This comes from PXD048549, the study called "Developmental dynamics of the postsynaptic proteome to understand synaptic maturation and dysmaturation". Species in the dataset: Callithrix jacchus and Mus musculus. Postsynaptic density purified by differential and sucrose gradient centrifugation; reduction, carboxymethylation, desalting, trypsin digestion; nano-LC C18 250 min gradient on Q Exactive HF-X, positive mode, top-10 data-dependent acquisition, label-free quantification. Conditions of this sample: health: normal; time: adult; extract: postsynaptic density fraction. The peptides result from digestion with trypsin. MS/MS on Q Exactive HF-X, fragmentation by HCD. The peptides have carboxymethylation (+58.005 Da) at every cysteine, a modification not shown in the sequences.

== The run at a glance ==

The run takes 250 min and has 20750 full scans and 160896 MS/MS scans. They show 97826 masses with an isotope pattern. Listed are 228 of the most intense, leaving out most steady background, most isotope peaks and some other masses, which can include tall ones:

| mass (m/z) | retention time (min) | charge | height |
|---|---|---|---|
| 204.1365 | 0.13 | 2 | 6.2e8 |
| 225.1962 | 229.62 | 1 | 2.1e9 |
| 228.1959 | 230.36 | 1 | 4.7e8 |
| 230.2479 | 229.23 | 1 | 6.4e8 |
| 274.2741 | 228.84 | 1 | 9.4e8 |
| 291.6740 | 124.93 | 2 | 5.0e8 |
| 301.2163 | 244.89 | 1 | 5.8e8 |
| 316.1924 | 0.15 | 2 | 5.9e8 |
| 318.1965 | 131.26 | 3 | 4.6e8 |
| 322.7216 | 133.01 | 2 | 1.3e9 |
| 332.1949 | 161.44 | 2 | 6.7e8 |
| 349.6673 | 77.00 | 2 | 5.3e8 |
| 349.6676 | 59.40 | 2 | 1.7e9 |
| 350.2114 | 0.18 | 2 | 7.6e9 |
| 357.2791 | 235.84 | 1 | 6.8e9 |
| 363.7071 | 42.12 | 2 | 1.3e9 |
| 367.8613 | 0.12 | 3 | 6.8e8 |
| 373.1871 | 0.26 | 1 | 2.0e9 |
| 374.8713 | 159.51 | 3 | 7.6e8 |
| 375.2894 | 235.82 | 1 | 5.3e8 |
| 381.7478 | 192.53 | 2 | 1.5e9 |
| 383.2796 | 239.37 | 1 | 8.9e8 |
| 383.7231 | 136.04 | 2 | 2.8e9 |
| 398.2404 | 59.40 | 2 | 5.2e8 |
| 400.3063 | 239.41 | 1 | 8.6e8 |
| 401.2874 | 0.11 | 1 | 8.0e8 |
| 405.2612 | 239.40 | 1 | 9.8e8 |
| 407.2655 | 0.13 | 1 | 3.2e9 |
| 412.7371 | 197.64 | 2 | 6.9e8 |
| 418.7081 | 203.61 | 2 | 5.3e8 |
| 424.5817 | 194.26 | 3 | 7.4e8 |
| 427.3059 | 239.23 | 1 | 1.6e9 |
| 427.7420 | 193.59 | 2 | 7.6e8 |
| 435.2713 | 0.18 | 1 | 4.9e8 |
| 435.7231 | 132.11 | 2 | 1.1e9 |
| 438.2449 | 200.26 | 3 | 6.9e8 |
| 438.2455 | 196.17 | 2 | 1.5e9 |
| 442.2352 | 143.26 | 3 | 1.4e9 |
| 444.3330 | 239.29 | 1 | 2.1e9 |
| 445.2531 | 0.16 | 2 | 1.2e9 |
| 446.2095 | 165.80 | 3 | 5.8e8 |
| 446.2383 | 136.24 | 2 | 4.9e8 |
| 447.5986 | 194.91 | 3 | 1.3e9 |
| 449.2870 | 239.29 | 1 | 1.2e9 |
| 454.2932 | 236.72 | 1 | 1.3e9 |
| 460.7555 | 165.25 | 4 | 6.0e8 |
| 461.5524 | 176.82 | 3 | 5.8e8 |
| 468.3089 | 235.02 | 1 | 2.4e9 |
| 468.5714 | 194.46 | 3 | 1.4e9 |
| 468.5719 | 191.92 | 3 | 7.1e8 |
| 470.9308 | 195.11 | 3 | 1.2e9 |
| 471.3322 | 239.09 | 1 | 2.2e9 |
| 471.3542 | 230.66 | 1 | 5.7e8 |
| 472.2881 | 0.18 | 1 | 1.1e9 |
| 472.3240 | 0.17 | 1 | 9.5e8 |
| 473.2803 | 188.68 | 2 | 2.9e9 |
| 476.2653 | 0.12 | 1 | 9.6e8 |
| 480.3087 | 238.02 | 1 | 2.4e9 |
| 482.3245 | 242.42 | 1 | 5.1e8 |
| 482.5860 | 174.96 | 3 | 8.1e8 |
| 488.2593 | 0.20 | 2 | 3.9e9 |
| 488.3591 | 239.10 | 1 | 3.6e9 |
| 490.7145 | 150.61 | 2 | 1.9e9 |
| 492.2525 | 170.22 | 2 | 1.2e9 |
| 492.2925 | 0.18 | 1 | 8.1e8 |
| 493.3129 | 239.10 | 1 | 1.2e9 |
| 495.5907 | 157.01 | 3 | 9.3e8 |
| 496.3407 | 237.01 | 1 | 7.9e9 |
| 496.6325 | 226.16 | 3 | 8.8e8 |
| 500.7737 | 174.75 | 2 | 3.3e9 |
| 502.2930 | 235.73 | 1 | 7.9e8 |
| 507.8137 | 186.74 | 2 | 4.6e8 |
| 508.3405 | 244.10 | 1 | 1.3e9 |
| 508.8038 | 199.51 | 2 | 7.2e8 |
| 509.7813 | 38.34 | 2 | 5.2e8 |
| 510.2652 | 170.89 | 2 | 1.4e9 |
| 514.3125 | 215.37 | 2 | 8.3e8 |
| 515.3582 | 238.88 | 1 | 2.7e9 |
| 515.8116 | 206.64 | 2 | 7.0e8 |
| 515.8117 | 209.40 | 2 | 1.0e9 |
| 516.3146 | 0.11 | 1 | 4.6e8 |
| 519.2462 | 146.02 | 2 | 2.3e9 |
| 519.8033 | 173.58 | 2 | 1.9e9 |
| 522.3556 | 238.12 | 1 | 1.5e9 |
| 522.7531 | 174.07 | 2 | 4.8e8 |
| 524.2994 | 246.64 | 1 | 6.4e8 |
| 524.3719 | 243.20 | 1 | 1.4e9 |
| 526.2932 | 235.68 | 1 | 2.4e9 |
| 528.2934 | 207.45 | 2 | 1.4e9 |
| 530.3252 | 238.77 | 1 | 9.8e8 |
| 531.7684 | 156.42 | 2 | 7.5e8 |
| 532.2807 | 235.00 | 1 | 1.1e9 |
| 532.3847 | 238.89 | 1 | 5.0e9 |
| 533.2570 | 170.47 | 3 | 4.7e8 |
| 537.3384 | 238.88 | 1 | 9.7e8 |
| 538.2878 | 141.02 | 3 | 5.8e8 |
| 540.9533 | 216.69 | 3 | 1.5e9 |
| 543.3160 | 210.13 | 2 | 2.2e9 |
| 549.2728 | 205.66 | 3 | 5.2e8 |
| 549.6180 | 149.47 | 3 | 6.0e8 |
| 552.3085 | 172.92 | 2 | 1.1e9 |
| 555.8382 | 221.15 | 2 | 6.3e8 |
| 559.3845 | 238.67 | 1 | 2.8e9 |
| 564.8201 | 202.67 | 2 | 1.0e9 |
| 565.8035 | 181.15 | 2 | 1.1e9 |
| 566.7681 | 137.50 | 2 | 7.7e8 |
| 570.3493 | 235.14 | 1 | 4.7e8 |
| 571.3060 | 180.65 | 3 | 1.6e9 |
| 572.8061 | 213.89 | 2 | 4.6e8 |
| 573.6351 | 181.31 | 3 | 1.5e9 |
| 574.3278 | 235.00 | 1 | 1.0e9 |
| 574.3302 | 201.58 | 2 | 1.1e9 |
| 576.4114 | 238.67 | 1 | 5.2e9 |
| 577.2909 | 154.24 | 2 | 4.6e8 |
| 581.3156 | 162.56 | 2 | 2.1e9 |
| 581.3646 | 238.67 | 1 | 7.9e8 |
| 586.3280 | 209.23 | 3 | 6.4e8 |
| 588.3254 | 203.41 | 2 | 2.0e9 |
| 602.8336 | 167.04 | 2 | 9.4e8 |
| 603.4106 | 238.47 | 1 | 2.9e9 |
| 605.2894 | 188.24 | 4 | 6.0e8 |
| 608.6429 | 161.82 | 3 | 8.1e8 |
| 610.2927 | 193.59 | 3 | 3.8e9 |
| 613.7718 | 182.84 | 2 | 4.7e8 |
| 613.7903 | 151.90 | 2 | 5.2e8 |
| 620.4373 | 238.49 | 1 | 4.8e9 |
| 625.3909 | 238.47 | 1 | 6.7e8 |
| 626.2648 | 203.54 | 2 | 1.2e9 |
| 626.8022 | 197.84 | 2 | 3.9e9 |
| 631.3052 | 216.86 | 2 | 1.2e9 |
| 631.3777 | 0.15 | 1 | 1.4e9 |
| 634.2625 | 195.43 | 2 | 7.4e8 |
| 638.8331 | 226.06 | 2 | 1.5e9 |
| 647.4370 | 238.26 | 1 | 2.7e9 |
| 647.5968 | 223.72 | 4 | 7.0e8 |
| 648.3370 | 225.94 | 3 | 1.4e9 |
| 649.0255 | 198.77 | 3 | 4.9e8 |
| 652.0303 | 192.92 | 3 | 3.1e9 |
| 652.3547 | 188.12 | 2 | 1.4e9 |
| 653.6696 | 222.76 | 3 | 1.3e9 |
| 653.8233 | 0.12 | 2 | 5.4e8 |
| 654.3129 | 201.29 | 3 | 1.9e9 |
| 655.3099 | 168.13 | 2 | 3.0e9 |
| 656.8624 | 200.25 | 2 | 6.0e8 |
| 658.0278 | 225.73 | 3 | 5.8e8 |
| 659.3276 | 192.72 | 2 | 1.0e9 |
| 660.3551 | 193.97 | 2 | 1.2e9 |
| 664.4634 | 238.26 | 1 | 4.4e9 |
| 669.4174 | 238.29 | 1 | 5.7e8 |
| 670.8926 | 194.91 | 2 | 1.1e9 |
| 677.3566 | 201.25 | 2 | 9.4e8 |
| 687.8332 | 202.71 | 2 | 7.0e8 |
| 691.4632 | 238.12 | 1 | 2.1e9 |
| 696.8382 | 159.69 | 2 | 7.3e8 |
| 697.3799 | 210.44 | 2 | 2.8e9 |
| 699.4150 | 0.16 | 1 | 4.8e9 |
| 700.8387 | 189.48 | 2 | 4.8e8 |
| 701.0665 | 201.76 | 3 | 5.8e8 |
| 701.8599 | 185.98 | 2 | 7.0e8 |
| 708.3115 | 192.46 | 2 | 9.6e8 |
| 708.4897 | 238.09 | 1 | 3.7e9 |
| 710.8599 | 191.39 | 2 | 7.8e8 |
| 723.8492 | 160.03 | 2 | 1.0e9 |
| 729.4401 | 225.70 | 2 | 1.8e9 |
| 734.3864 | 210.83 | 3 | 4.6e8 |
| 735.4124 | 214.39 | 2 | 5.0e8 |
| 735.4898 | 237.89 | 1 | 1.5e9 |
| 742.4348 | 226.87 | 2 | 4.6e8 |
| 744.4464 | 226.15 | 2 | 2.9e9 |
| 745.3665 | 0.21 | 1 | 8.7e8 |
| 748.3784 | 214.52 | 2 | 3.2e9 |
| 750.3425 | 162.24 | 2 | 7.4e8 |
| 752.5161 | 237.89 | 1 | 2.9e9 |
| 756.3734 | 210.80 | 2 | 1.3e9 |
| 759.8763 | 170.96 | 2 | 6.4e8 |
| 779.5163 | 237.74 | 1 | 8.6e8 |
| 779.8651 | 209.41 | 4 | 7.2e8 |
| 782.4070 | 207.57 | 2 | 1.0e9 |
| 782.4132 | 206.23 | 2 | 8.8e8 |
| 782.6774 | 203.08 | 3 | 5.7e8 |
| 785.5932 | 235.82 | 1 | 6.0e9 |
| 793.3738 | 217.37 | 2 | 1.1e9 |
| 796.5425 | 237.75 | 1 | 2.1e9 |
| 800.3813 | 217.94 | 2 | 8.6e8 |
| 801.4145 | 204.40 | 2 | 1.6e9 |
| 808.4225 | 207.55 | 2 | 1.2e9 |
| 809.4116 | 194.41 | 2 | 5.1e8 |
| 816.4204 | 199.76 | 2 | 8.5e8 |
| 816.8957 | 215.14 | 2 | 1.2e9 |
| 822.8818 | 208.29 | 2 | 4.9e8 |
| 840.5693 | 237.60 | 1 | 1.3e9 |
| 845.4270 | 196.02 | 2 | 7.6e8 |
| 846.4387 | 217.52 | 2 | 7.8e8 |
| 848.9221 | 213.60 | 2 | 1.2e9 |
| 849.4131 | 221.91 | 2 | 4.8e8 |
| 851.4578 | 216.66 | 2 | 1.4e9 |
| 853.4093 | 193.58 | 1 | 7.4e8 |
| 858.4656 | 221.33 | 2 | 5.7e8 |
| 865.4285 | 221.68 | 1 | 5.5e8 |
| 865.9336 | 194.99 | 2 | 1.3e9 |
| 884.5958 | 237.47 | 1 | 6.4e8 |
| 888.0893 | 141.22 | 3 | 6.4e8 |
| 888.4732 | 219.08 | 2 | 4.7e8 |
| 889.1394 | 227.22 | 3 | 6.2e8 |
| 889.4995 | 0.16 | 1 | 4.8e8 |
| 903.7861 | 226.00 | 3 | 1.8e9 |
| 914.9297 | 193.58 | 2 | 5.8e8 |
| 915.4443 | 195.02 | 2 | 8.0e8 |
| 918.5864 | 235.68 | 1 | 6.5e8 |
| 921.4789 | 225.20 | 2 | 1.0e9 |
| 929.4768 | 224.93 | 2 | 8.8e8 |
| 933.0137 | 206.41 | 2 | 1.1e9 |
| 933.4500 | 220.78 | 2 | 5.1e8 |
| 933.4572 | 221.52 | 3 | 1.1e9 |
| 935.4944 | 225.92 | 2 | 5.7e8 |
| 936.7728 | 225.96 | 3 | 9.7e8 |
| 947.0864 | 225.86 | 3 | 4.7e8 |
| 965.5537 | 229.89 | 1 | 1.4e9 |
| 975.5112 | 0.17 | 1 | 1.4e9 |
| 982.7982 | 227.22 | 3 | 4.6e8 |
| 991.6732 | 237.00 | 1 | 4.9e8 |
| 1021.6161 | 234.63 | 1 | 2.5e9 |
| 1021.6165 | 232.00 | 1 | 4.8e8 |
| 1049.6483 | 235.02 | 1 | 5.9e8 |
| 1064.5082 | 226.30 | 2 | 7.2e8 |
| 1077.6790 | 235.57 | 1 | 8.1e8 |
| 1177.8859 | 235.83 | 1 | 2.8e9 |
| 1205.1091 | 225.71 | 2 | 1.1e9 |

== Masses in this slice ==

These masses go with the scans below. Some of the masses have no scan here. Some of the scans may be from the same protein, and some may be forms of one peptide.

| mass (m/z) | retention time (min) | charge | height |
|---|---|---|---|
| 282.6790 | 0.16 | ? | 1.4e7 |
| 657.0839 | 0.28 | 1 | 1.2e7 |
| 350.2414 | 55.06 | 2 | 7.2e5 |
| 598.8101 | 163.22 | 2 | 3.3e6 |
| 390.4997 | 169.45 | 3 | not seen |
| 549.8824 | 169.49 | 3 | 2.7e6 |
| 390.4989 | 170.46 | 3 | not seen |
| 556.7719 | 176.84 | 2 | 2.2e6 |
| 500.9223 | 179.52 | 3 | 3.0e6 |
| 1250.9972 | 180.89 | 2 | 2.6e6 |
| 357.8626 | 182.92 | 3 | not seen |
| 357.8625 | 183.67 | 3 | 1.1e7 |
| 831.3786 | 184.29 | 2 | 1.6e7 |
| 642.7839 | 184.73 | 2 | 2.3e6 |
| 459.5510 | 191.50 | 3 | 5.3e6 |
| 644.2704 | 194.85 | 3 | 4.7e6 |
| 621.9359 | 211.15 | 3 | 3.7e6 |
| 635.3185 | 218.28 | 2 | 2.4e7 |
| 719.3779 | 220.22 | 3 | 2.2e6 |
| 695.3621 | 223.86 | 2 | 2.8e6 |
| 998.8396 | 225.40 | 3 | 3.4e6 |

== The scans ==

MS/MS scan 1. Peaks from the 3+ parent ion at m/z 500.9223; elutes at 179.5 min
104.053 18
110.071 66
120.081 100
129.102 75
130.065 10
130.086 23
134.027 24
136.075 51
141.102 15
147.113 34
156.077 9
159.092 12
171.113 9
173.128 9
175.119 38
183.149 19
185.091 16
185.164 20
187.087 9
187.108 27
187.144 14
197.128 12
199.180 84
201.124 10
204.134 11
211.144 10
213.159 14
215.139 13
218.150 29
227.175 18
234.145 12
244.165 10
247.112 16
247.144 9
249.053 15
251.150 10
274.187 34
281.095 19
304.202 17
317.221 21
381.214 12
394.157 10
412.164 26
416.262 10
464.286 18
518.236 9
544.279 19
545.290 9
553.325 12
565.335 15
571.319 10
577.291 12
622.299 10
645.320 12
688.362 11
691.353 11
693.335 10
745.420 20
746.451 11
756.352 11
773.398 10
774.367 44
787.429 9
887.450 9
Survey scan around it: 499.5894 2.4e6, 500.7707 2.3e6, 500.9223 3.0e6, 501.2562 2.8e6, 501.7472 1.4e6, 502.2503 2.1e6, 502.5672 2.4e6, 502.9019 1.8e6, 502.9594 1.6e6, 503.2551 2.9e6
Leading candidate: CLHPLANETFVAK (99%)
From: Four and a half LIM domains protein 1 (FHL1, F6UUC1)
What each peak is: 110.071 = imm(H), 120.081 = imm(F), 129.102 = y1-H2O+, 130.086 = y1-NH3+, 134.027 = a1+, 147.113 = y1+, 201.124 = y2-NH3+, 218.150 = y2+, 247.112 = a2+, 317.221 = y3+, 394.157 = b3-H2O+, 412.164 = b3+, 464.286 = y4+, 545.290 = y10++, 565.335 = y5+, 622.299 = b5+, 693.335 = b6+

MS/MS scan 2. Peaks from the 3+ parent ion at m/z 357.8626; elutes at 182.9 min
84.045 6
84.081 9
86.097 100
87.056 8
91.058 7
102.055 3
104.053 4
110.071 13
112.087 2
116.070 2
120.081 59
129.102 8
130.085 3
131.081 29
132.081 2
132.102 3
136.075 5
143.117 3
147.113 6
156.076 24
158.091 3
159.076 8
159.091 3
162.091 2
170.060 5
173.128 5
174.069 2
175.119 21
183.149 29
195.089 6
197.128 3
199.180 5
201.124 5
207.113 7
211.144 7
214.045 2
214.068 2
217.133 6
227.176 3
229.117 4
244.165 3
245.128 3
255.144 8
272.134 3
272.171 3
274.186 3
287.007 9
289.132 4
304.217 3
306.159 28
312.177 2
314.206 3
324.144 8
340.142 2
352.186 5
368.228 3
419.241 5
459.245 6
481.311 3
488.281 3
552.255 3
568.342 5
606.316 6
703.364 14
Leading candidate: SAPIPFFHR (85%)
From: Choline transporter-like protein (SLC44A1, A0A8I3WAE8)
What each peak is: 86.097 = imm(L/I), 110.071 = imm(H), 112.087 = imm(R-NH3), 120.081 = imm(F), 131.081 = a2+, 158.091 = y1-NH3+, 159.076 = b2+, 175.119 = y1+, 183.149 = internal-PI-CO, 211.144 = internal-PI, 217.133 = internal-PF-CO, 245.128 = internal-PF, 312.177 = y2+, 352.186 = y5++, 459.245 = y3+, 606.316 = y4+, 703.364 = y5+

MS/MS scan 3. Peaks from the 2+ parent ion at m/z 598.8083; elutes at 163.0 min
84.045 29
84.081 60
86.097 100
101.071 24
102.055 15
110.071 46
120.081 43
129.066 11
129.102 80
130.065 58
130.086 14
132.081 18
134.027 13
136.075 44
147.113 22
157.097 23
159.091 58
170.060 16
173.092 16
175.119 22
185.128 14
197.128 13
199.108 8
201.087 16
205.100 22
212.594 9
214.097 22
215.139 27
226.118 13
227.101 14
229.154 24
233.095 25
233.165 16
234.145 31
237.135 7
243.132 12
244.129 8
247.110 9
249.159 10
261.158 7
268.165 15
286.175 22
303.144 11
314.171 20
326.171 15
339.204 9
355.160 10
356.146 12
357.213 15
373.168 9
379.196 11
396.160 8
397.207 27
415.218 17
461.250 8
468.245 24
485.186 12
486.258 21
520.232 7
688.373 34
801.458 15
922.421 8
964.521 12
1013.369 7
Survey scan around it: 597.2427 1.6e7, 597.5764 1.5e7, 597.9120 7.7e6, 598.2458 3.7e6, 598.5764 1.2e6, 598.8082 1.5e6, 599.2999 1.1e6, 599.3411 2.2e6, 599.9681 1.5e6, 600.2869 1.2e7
Leading candidate: TMYLGIQSQR (90%)
From: XK-related protein 6 (Xkr6, E9Q6C8, Mus musculus)
What each peak is: 84.045 = imm(Q-NH3), 86.097 = imm(L/I), 101.071 = imm(Q), 136.075 = imm(Y), 175.119 = y1+, 205.100 = a2+, 233.095 = b2+, 396.160 = b3+, 688.373 = y6+, 801.458 = y7+, 964.521 = y8+

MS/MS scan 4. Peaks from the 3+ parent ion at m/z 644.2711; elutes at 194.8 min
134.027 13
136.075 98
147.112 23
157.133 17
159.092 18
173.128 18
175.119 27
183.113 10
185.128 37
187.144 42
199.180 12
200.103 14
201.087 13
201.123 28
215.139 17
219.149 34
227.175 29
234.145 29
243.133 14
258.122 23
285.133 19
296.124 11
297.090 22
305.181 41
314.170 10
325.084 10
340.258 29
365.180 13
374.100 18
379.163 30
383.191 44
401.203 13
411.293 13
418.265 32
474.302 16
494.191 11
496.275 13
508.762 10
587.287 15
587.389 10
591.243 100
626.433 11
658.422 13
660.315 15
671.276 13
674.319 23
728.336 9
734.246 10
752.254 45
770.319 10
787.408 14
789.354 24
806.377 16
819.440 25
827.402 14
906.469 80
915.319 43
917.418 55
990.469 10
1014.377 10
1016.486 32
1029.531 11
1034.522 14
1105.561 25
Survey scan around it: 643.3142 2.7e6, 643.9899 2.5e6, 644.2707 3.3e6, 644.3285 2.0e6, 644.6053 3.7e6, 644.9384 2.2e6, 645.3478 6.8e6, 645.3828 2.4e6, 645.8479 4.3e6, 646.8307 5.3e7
Leading candidate: FVFHEEQVYCPDCAK (99%)
From: Four and a half LIM domains protein 1 (FHL1, F6UUC1)
What each peak is: 136.075 = imm(Y), 147.112 = y1+, 201.123 = y2-NH3+, 219.149 = a2+, 296.124 = y5++, 374.100 = internal-CPD, 379.163 = y3+, 494.191 = y4+, 591.243 = y5+, 660.315 = b5+, 734.246 = y6-H2O+, 752.254 = y6+, 789.354 = b6+, 915.319 = y7+, 917.418 = b7+, 1014.377 = y8+, 1016.486 = b8+

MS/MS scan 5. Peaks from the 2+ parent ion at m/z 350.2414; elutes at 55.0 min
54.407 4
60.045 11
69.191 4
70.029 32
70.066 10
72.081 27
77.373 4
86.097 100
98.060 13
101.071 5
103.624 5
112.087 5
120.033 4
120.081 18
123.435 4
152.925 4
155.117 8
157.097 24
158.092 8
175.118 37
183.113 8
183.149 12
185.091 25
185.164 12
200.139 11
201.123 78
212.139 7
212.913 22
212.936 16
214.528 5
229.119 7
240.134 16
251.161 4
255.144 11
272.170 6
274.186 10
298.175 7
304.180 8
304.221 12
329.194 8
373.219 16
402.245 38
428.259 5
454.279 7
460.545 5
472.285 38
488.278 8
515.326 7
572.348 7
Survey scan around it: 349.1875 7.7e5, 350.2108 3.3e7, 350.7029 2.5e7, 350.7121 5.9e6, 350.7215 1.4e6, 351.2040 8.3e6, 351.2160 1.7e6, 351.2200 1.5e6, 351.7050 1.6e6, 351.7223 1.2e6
Leading candidate: GVLGIIK (60%)
From: Zinc finger protein 182 (Zfp300, Q8C6W5, Mus musculus), if the peptide is right
What each peak is: 72.081 = imm(V), 86.097 = imm(L/I), 157.097 = b2+

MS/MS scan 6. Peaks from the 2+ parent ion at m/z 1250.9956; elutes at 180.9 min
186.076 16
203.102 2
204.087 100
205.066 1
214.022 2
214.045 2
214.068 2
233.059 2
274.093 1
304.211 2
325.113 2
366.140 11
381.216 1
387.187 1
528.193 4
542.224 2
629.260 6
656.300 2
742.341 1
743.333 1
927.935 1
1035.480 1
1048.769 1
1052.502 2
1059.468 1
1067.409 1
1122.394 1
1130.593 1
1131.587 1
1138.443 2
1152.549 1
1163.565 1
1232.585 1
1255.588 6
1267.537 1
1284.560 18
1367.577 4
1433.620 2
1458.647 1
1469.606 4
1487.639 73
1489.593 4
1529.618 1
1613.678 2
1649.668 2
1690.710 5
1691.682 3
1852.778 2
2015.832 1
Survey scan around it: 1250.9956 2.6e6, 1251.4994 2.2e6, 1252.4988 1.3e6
Leading candidate: CAPVN[Glycan:HexNAc2Hex5]ISCYAK (90%)
From: Choline transporter-like protein (SLC44A1, A0A8I3WAE8)
What each peak is: 186.076 = HexNAc-H2O oxonium, 204.087 = HexNAc oxonium, 205.066 = a2+, 233.059 = b2+, 366.140 = HexHexNAc oxonium, 381.216 = y3+, 528.193 = Hex2HexNAc oxonium, 542.224 = y4+, 629.260 = y5+, 656.300 = b6+, 742.341 = y6+, 743.333 = b7+, 1035.480 = y9-NH3+, 1052.502 = y9+, 1067.409 = b9+, 1138.443 = b10+, 1284.560 = Y0+, 1487.639 = Y1+, 1690.710 = Y2+, 1852.778 = Y3+

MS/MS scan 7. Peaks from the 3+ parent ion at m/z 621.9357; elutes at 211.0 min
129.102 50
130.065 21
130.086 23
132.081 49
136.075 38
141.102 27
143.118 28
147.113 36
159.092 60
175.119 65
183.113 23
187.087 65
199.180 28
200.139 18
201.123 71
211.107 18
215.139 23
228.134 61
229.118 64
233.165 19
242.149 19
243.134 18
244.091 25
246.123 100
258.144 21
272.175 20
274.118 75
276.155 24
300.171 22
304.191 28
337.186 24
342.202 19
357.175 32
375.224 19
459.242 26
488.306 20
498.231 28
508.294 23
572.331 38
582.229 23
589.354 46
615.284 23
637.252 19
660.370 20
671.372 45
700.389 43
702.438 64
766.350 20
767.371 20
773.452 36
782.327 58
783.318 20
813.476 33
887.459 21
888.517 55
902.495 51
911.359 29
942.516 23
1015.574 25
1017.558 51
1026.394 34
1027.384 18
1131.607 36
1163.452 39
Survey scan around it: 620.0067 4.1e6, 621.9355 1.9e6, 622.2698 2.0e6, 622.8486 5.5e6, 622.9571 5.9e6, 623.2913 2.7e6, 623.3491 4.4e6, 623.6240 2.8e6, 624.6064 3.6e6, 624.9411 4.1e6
Leading candidate: SWLWQHDEPCYWR (99%)
From: 28S ribosomal protein S34, mitochondrial (MRPS34, U3EDT2)
What each peak is: 136.075 = imm(Y), 159.092 = imm(W), 175.119 = y1+, 246.123 = a2+, 274.118 = b2+, 582.229 = y8++, 637.252 = y9-H2O++, 782.327 = y5+, 911.359 = y6+, 1026.394 = y7+, 1163.452 = y8+

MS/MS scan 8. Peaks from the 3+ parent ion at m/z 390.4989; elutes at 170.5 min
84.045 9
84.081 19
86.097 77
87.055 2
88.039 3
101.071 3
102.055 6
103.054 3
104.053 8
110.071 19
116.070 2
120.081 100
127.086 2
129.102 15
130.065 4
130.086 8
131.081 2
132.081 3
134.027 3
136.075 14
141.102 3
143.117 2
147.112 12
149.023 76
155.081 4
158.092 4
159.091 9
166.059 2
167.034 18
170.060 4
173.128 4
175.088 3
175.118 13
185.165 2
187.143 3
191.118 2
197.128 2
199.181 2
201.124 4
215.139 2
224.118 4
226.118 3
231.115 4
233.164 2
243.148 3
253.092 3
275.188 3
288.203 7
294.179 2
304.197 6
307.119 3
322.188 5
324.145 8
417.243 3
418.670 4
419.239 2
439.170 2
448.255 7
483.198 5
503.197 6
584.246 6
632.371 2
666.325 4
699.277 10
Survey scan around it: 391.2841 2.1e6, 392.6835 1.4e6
Leading candidate: FWHDTCFR (99%)
From: Four and a half LIM domains protein 1 (FHL1, F6UUC1)
What each peak is: 88.039 = imm(D), 110.071 = imm(H), 120.081 = imm(F), 158.092 = y1-NH3+, 159.091 = imm(W), 175.118 = y1+, 322.188 = y2+, 418.670 = y6++, 439.170 = internal-WHD, 483.198 = y3+, 503.197 = y7-NH3++, 584.246 = y4+, 699.277 = y5+

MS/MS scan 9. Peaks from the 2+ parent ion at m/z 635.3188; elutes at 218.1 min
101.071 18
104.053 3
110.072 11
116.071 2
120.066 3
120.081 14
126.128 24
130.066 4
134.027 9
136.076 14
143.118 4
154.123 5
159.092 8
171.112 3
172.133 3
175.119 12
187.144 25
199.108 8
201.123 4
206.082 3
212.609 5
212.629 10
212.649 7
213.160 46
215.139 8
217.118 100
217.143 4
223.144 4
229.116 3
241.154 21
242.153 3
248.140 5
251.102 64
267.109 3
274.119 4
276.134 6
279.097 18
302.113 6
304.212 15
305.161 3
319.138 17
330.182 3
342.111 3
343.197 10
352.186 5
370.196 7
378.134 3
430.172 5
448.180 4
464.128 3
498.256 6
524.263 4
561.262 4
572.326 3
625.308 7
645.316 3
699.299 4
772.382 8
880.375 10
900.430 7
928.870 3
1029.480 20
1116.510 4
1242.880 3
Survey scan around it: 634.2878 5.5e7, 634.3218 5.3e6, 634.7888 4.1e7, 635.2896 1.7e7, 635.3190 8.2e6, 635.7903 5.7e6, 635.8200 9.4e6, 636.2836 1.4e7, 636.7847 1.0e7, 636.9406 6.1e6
Leading candidate: no reliable match

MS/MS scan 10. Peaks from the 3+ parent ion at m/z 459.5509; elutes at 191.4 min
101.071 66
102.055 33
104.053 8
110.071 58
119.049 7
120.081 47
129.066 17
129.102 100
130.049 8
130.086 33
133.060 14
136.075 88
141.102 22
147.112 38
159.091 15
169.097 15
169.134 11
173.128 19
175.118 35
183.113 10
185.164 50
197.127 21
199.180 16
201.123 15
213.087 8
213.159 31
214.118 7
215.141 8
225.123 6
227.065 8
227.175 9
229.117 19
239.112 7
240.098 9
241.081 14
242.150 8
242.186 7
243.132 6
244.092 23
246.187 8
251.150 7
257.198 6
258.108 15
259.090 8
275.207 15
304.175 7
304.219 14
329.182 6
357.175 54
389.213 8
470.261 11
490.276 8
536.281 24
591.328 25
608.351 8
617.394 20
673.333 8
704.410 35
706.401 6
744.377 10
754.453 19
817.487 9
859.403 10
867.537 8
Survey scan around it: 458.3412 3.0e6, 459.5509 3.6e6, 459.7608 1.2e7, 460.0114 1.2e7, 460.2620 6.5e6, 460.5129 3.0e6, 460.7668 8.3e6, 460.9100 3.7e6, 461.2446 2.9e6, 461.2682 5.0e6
Leading candidate: YPAWDAHFVDR (99%)
From: XK-related protein 6 (Xkr6, E9Q6C8, Mus musculus)
What each peak is: 110.071 = imm(H), 120.081 = imm(F), 136.075 = imm(Y), 159.091 = imm(W), 175.118 = y1+, 389.213 = y3+, 536.281 = y4+, 673.333 = y5+, 744.377 = y6+, 859.403 = y7+

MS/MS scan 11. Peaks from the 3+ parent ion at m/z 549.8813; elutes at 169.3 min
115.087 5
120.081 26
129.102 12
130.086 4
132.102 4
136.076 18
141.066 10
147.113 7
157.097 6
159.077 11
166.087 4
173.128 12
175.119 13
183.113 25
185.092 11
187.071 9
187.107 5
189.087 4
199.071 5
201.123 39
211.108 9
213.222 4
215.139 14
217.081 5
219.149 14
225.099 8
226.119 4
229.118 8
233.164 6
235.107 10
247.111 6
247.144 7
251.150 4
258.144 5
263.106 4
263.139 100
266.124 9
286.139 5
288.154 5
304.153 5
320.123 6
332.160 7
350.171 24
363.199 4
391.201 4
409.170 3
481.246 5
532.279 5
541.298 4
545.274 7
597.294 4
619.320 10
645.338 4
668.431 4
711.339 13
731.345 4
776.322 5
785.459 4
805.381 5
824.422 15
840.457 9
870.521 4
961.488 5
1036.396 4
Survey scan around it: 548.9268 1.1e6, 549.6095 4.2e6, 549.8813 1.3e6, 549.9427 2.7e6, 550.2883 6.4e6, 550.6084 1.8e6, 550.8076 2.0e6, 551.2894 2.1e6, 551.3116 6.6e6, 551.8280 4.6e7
Leading candidate: GEDFYCVTCHETK (90%)
From: Four and a half LIM domains protein 1 (FHL1, F6UUC1)
What each peak is: 120.081 = imm(F), 129.102 = y1-H2O+, 130.086 = y1-NH3+, 136.076 = imm(Y), 147.113 = y1+, 159.077 = a2+, 187.071 = b2+, 776.322 = y6+, 1036.396 = y8+
Another precursor seems to contribute: EVESIGAHLNAYSTR (3+, m/z 549.61): 175.119 = y1+, 229.118 = b2+, 363.199 = y3+, 711.339 = y6+, 824.422 = y7+, 961.488 = y8+

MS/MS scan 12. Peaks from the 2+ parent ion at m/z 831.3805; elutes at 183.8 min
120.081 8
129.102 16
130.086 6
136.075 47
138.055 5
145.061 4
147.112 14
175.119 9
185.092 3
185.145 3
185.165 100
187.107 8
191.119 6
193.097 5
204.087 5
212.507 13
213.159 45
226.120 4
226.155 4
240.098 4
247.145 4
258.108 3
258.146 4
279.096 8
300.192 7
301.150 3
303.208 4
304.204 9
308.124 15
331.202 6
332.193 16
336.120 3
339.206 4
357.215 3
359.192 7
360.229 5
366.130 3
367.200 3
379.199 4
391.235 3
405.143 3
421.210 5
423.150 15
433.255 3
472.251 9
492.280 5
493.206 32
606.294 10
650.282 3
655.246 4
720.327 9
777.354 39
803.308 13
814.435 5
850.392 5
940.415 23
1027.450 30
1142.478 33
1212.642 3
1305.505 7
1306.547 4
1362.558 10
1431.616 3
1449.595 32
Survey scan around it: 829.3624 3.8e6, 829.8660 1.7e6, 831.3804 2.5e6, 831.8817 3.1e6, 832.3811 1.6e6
Leading candidate: LVSGYDSYGNICGQK (99%)
From: Choline transporter-like protein (SLC44A1, A0A8I3WAE8)
What each peak is: 129.102 = y1-H2O+, 130.086 = y1-NH3+, 136.075 = imm(Y), 145.061 = internal-SG, 147.112 = y1+, 185.165 = a2+, 187.107 = internal-VS, 213.159 = b2+, 258.146 = y2-NH3+, 279.096 = internal-YD, 300.192 = b3+, 308.124 = internal-SGY, 332.193 = y3+, 336.120 = internal-GYD, 339.206 = b4-H2O+, 357.215 = b4+, 366.130 = internal-YDS, 423.150 = internal-SGYD, 493.206 = y4+, 606.294 = y5+, 720.327 = y6+, 777.354 = y7+, 940.415 = y8+, 1027.450 = y9+, 1142.478 = y10+, 1362.558 = y12+, 1449.595 = y13+

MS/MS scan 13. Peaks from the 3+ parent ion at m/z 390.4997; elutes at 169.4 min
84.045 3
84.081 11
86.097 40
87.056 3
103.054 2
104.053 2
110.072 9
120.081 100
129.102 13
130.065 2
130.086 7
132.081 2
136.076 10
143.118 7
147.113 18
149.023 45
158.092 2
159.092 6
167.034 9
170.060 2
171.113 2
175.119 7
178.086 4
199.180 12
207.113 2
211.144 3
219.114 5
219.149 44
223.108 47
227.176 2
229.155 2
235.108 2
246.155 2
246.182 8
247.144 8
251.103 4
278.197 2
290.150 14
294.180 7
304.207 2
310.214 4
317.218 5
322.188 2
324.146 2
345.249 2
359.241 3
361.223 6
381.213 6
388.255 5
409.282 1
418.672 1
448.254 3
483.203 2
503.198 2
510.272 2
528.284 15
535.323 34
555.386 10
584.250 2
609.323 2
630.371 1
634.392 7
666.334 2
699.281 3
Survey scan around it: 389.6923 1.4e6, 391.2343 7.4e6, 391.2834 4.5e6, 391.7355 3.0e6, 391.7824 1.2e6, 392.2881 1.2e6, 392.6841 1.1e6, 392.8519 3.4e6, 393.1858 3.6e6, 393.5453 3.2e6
The same precursor as scan 8. Shared peaks include scan 8's y1+, y2+, y3+, y4+, y5+ and y6++.
Leading candidate: FWHDTCFR (99%)
From: Four and a half LIM domains protein 1 (FHL1, F6UUC1)
What each peak is: 110.072 = imm(H), 120.081 = imm(F), 158.092 = y1-NH3+, 159.092 = imm(W), 175.119 = y1+, 322.188 = y2+, 418.672 = y6++, 483.203 = y3+, 503.198 = y7-NH3++, 584.250 = y4+, 699.281 = y5+
Another precursor seems to contribute: FVFAAVK (2+, m/z 391.23): 147.113 = y1+, 246.182 = y2+, 247.144 = b2+, 317.218 = y3+, 388.255 = y4+, 535.323 = y5+, 634.392 = y6+

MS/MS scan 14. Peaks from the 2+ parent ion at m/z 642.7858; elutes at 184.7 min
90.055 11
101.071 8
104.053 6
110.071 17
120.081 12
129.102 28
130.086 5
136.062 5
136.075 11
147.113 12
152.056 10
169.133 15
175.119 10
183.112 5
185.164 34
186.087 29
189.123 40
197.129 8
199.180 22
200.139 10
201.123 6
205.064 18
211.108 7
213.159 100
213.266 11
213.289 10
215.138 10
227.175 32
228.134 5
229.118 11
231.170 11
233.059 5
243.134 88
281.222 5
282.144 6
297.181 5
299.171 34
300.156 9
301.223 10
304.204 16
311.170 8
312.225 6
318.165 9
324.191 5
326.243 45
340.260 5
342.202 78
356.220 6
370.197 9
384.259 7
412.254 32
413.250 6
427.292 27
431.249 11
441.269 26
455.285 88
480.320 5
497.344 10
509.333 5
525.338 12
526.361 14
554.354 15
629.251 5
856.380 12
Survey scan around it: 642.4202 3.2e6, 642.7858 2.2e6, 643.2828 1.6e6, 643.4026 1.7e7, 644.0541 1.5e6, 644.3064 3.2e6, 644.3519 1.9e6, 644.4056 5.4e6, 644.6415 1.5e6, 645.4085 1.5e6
Leading candidate: CAPVNISCYAK (90%)
From: Choline transporter-like protein (SLC44A1, A0A8I3WAE8)
What each peak is: 129.102 = y1-H2O+, 130.086 = y1-NH3+, 136.075 = imm(Y), 147.113 = y1+, 200.139 = y2-H2O+, 201.123 = y2-NH3+, 205.064 = a2+, 233.059 = b2+, 629.251 = y5+, 856.380 = y7+

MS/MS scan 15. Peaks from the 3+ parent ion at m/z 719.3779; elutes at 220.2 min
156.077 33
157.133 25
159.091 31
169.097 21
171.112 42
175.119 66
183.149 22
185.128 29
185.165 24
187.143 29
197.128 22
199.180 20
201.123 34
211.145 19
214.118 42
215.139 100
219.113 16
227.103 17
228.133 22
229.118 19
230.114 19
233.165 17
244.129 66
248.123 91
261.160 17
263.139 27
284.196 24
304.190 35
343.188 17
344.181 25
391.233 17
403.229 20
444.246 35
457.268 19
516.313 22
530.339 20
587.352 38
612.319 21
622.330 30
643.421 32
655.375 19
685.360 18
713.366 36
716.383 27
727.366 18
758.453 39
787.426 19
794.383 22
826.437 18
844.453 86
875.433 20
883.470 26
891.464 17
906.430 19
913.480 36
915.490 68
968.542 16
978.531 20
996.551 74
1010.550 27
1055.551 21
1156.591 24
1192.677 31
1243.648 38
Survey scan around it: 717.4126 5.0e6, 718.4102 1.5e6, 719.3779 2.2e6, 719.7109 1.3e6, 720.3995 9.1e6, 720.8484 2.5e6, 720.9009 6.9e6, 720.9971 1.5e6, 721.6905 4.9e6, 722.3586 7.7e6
Leading candidate: KYVFFLDPCNLDLINRK (90%)
From: Choline transporter-like protein (SLC44A1, A0A8I3WAE8)
What each peak is: 343.188 = b5++, 391.233 = b3+, 530.339 = y4+, 622.330 = y10++, 643.421 = y5+, 685.360 = b5+, 713.366 = parent-H2O+++, 727.366 = y12-H2O++, 758.453 = y6+, 913.480 = b7+, 968.542 = y8-NH3+, 1010.550 = b8+, 1243.648 = y10+

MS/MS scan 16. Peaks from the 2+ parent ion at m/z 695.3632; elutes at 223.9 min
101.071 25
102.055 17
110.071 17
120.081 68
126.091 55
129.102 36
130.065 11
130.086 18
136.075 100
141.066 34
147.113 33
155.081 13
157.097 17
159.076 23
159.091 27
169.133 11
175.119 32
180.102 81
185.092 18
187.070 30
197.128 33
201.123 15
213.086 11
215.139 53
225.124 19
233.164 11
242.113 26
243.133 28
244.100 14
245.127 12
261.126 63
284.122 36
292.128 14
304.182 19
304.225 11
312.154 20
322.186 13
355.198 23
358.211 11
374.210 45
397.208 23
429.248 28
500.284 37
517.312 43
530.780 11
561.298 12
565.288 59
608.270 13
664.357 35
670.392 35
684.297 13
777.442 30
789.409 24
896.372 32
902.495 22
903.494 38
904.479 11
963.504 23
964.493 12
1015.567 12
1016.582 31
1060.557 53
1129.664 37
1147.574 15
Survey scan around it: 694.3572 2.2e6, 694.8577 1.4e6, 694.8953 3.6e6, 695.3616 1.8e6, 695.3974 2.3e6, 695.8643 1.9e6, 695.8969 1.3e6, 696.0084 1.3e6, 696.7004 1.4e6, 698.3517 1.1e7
Leading candidate: ELSPGELVGWFR (99%)
From: Cyclin-dependent kinase 5 activator 2 (Cdk5r2, O35926, Mus musculus)
What each peak is: 102.055 = a1+, 120.081 = imm(F), 159.091 = imm(W), 175.119 = y1+, 215.139 = a2+, 225.124 = b2-H2O+, 242.113 = internal-SPG, 243.133 = b2+, 284.122 = internal-PGE, 312.154 = b3-H2O+, 322.186 = y2+, 355.198 = internal-LSPG, 397.208 = internal-PGEL, 530.780 = y9++, 565.288 = y4+, 664.357 = y5+, 777.442 = y6+, 963.504 = y8+, 1060.557 = y9+
Another precursor seems to contribute: LM[Oxidation]LLLEVISGER (2+, m/z 694.89): 261.126 = b2+, 374.210 = b3+, 561.298 = y5+, 789.409 = y7+, 902.495 = y8+

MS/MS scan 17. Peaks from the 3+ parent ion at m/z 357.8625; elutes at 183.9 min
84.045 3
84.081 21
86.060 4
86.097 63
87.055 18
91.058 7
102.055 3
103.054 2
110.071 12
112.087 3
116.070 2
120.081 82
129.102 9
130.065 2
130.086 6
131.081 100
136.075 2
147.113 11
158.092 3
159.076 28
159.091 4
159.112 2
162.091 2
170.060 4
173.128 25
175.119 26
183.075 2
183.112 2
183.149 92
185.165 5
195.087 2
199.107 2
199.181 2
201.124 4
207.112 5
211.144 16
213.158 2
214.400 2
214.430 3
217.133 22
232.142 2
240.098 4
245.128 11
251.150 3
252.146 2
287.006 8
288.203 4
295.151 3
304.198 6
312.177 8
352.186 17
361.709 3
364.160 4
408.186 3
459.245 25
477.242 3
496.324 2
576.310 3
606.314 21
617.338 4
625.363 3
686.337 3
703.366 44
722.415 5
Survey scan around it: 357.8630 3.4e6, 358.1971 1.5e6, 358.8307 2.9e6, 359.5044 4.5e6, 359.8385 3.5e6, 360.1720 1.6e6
Same precursor as scan 2. Shared peaks include scan 2's b2+, y1+, y2+, y3+, y4+, y5+ and y5++.
Leading candidate: SAPIPFFHR (99%)
From: Choline transporter-like protein (SLC44A1, A0A8I3WAE8)
What each peak is: 86.097 = imm(L/I), 110.071 = imm(H), 112.087 = imm(R-NH3), 120.081 = imm(F), 131.081 = a2+, 158.092 = y1-NH3+, 159.076 = b2+, 175.119 = y1+, 183.149 = internal-PI-CO, 211.144 = internal-PI, 217.133 = internal-PF-CO, 245.128 = internal-PF, 295.151 = y2-NH3+, 312.177 = y2+, 352.186 = y5++, 459.245 = y3+, 606.314 = y4+, 686.337 = y5-NH3+, 703.366 = y5+

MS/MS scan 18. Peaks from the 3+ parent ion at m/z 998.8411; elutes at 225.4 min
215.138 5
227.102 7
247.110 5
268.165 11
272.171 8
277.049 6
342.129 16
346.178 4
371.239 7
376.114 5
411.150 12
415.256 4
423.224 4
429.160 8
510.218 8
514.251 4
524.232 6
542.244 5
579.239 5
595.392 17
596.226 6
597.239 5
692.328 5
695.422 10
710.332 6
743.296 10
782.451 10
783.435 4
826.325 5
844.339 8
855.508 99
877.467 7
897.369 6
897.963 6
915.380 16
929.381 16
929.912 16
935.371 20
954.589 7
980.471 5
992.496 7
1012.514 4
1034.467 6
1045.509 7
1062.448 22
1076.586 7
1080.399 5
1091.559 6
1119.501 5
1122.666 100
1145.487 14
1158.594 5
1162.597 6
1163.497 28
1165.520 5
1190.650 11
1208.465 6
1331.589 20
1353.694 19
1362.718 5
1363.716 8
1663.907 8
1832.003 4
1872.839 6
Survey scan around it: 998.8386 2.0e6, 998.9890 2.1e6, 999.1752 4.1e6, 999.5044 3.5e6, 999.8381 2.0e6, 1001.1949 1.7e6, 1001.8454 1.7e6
Leading candidate: HEEEAFTAFTPAPEDSLPAVPYPPLLR (90%)
From: 28S ribosomal protein S34, mitochondrial (MRPS34, U3EDT2)
What each peak is: 227.102 = internal-PE, 268.165 = internal-PAV, 342.129 = internal-PED, 346.178 = internal-FTP, 429.160 = internal-PEDS, 510.218 = internal-PAPED, 542.244 = internal-PEDSL, 595.392 = y5+, 596.226 = b5+, 743.296 = b6+, 826.325 = b7-H2O+, 844.339 = b7+, 855.508 = y7+, 897.369 = b8-H2O+, 915.380 = b8+, 954.589 = y8+, 1062.448 = b9+, 1122.666 = y10+, 1145.487 = b10-H2O+, 1163.497 = b10+, 1331.589 = b12+, 1663.907 = y15+, 1832.003 = y17+, 1872.839 = b17+

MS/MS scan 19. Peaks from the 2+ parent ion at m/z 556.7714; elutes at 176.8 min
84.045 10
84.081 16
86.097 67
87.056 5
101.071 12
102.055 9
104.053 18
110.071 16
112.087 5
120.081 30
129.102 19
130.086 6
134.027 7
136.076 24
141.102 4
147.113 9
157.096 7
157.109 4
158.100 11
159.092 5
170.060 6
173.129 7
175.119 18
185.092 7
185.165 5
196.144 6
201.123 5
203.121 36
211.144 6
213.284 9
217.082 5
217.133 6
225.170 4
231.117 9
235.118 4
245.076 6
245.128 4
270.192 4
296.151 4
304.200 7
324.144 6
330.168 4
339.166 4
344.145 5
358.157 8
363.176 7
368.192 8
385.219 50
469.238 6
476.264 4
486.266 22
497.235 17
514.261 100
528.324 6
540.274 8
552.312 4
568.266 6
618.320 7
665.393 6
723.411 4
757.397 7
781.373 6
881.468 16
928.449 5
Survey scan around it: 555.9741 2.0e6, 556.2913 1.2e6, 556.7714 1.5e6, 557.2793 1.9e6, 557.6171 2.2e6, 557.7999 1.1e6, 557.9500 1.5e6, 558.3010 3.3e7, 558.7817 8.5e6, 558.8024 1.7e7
Leading candidate: SPFYDLSQR (99%)
From: G protein-activated inward rectifier potassium channel 1 (Kcnj3, P63250, Mus musculus)
What each peak is: 84.045 = imm(Q-NH3), 86.097 = imm(L/I), 101.071 = imm(Q), 112.087 = imm(R-NH3), 120.081 = imm(F), 136.076 = imm(Y), 157.096 = a2+, 157.109 = y1-H2O+, 175.119 = y1+, 185.092 = b2+, 486.266 = y4-NH3+, 618.320 = y5+, 781.373 = y6+, 928.449 = y7+

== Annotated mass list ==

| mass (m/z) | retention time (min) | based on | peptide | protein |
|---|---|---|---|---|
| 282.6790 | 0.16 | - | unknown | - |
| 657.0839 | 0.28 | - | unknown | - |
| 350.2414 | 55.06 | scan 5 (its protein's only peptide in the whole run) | GVLGIIK (uncertain) | Zfp300, if the peptide is right (rests on one peptide) |
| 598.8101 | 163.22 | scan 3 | TMYLGIQSQR | Xkr6 |
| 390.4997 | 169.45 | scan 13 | FWHDTCFR | FHL1 |
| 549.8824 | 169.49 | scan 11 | GEDFYCVTCHETK | FHL1 |
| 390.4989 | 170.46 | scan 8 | FWHDTCFR | FHL1 |
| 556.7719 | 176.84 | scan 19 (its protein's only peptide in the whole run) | SPFYDLSQR | Kcnj3 (rests on one peptide) |
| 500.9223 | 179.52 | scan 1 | CLHPLANETFVAK | FHL1 |
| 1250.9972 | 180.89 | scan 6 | CAPVN[Glycan:HexNAc2Hex5]ISCYAK | SLC44A1 |
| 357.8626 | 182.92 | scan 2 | SAPIPFFHR | SLC44A1 |
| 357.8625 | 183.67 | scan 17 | SAPIPFFHR | SLC44A1 |
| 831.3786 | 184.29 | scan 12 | LVSGYDSYGNICGQK | SLC44A1 |
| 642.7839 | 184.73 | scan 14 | CAPVNISCYAK | SLC44A1 |
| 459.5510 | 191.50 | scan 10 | YPAWDAHFVDR | Xkr6 |
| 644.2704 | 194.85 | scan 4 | FVFHEEQVYCPDCAK | FHL1 |
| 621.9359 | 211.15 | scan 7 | SWLWQHDEPCYWR | MRPS34 |
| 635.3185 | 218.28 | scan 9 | unknown | - |
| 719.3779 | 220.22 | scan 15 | KYVFFLDPCNLDLINRK | SLC44A1 |
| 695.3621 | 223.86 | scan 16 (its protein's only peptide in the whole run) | ELSPGELVGWFR | Cdk5r2 (rests on one peptide) |
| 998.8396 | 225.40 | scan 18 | HEEEAFTAFTPAPEDSLPAVPYPPLLR | MRPS34 |

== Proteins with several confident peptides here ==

- Scans 1, 4, 8, 11 and 13: 4 peptides of Four and a half LIM domains protein 1 (FHL1, F6UUC1). These scans cover residues 60-67, 71-83, 145-157 and 264-278 of its 295 residues.
- Scans 2, 6, 12, 14, 15 and 17: 4 peptides of Choline transporter-like protein (SLC44A1, A0A8I3WAE8). These scans cover residues 58-72, 90-106 and 167-186 of its 719 residues.
- Scans 3 and 10: 2 peptides of XK-related protein 6 (Xkr6, E9Q6C8, Mus musculus). These scans cover residues 256-265 and 591-601 of its 638 residues.
- Scans 7 and 18: 2 peptides of 28S ribosomal protein S34, mitochondrial (MRPS34, U3EDT2). These scans cover residues 84-96 and 145-171 of its 218 residues.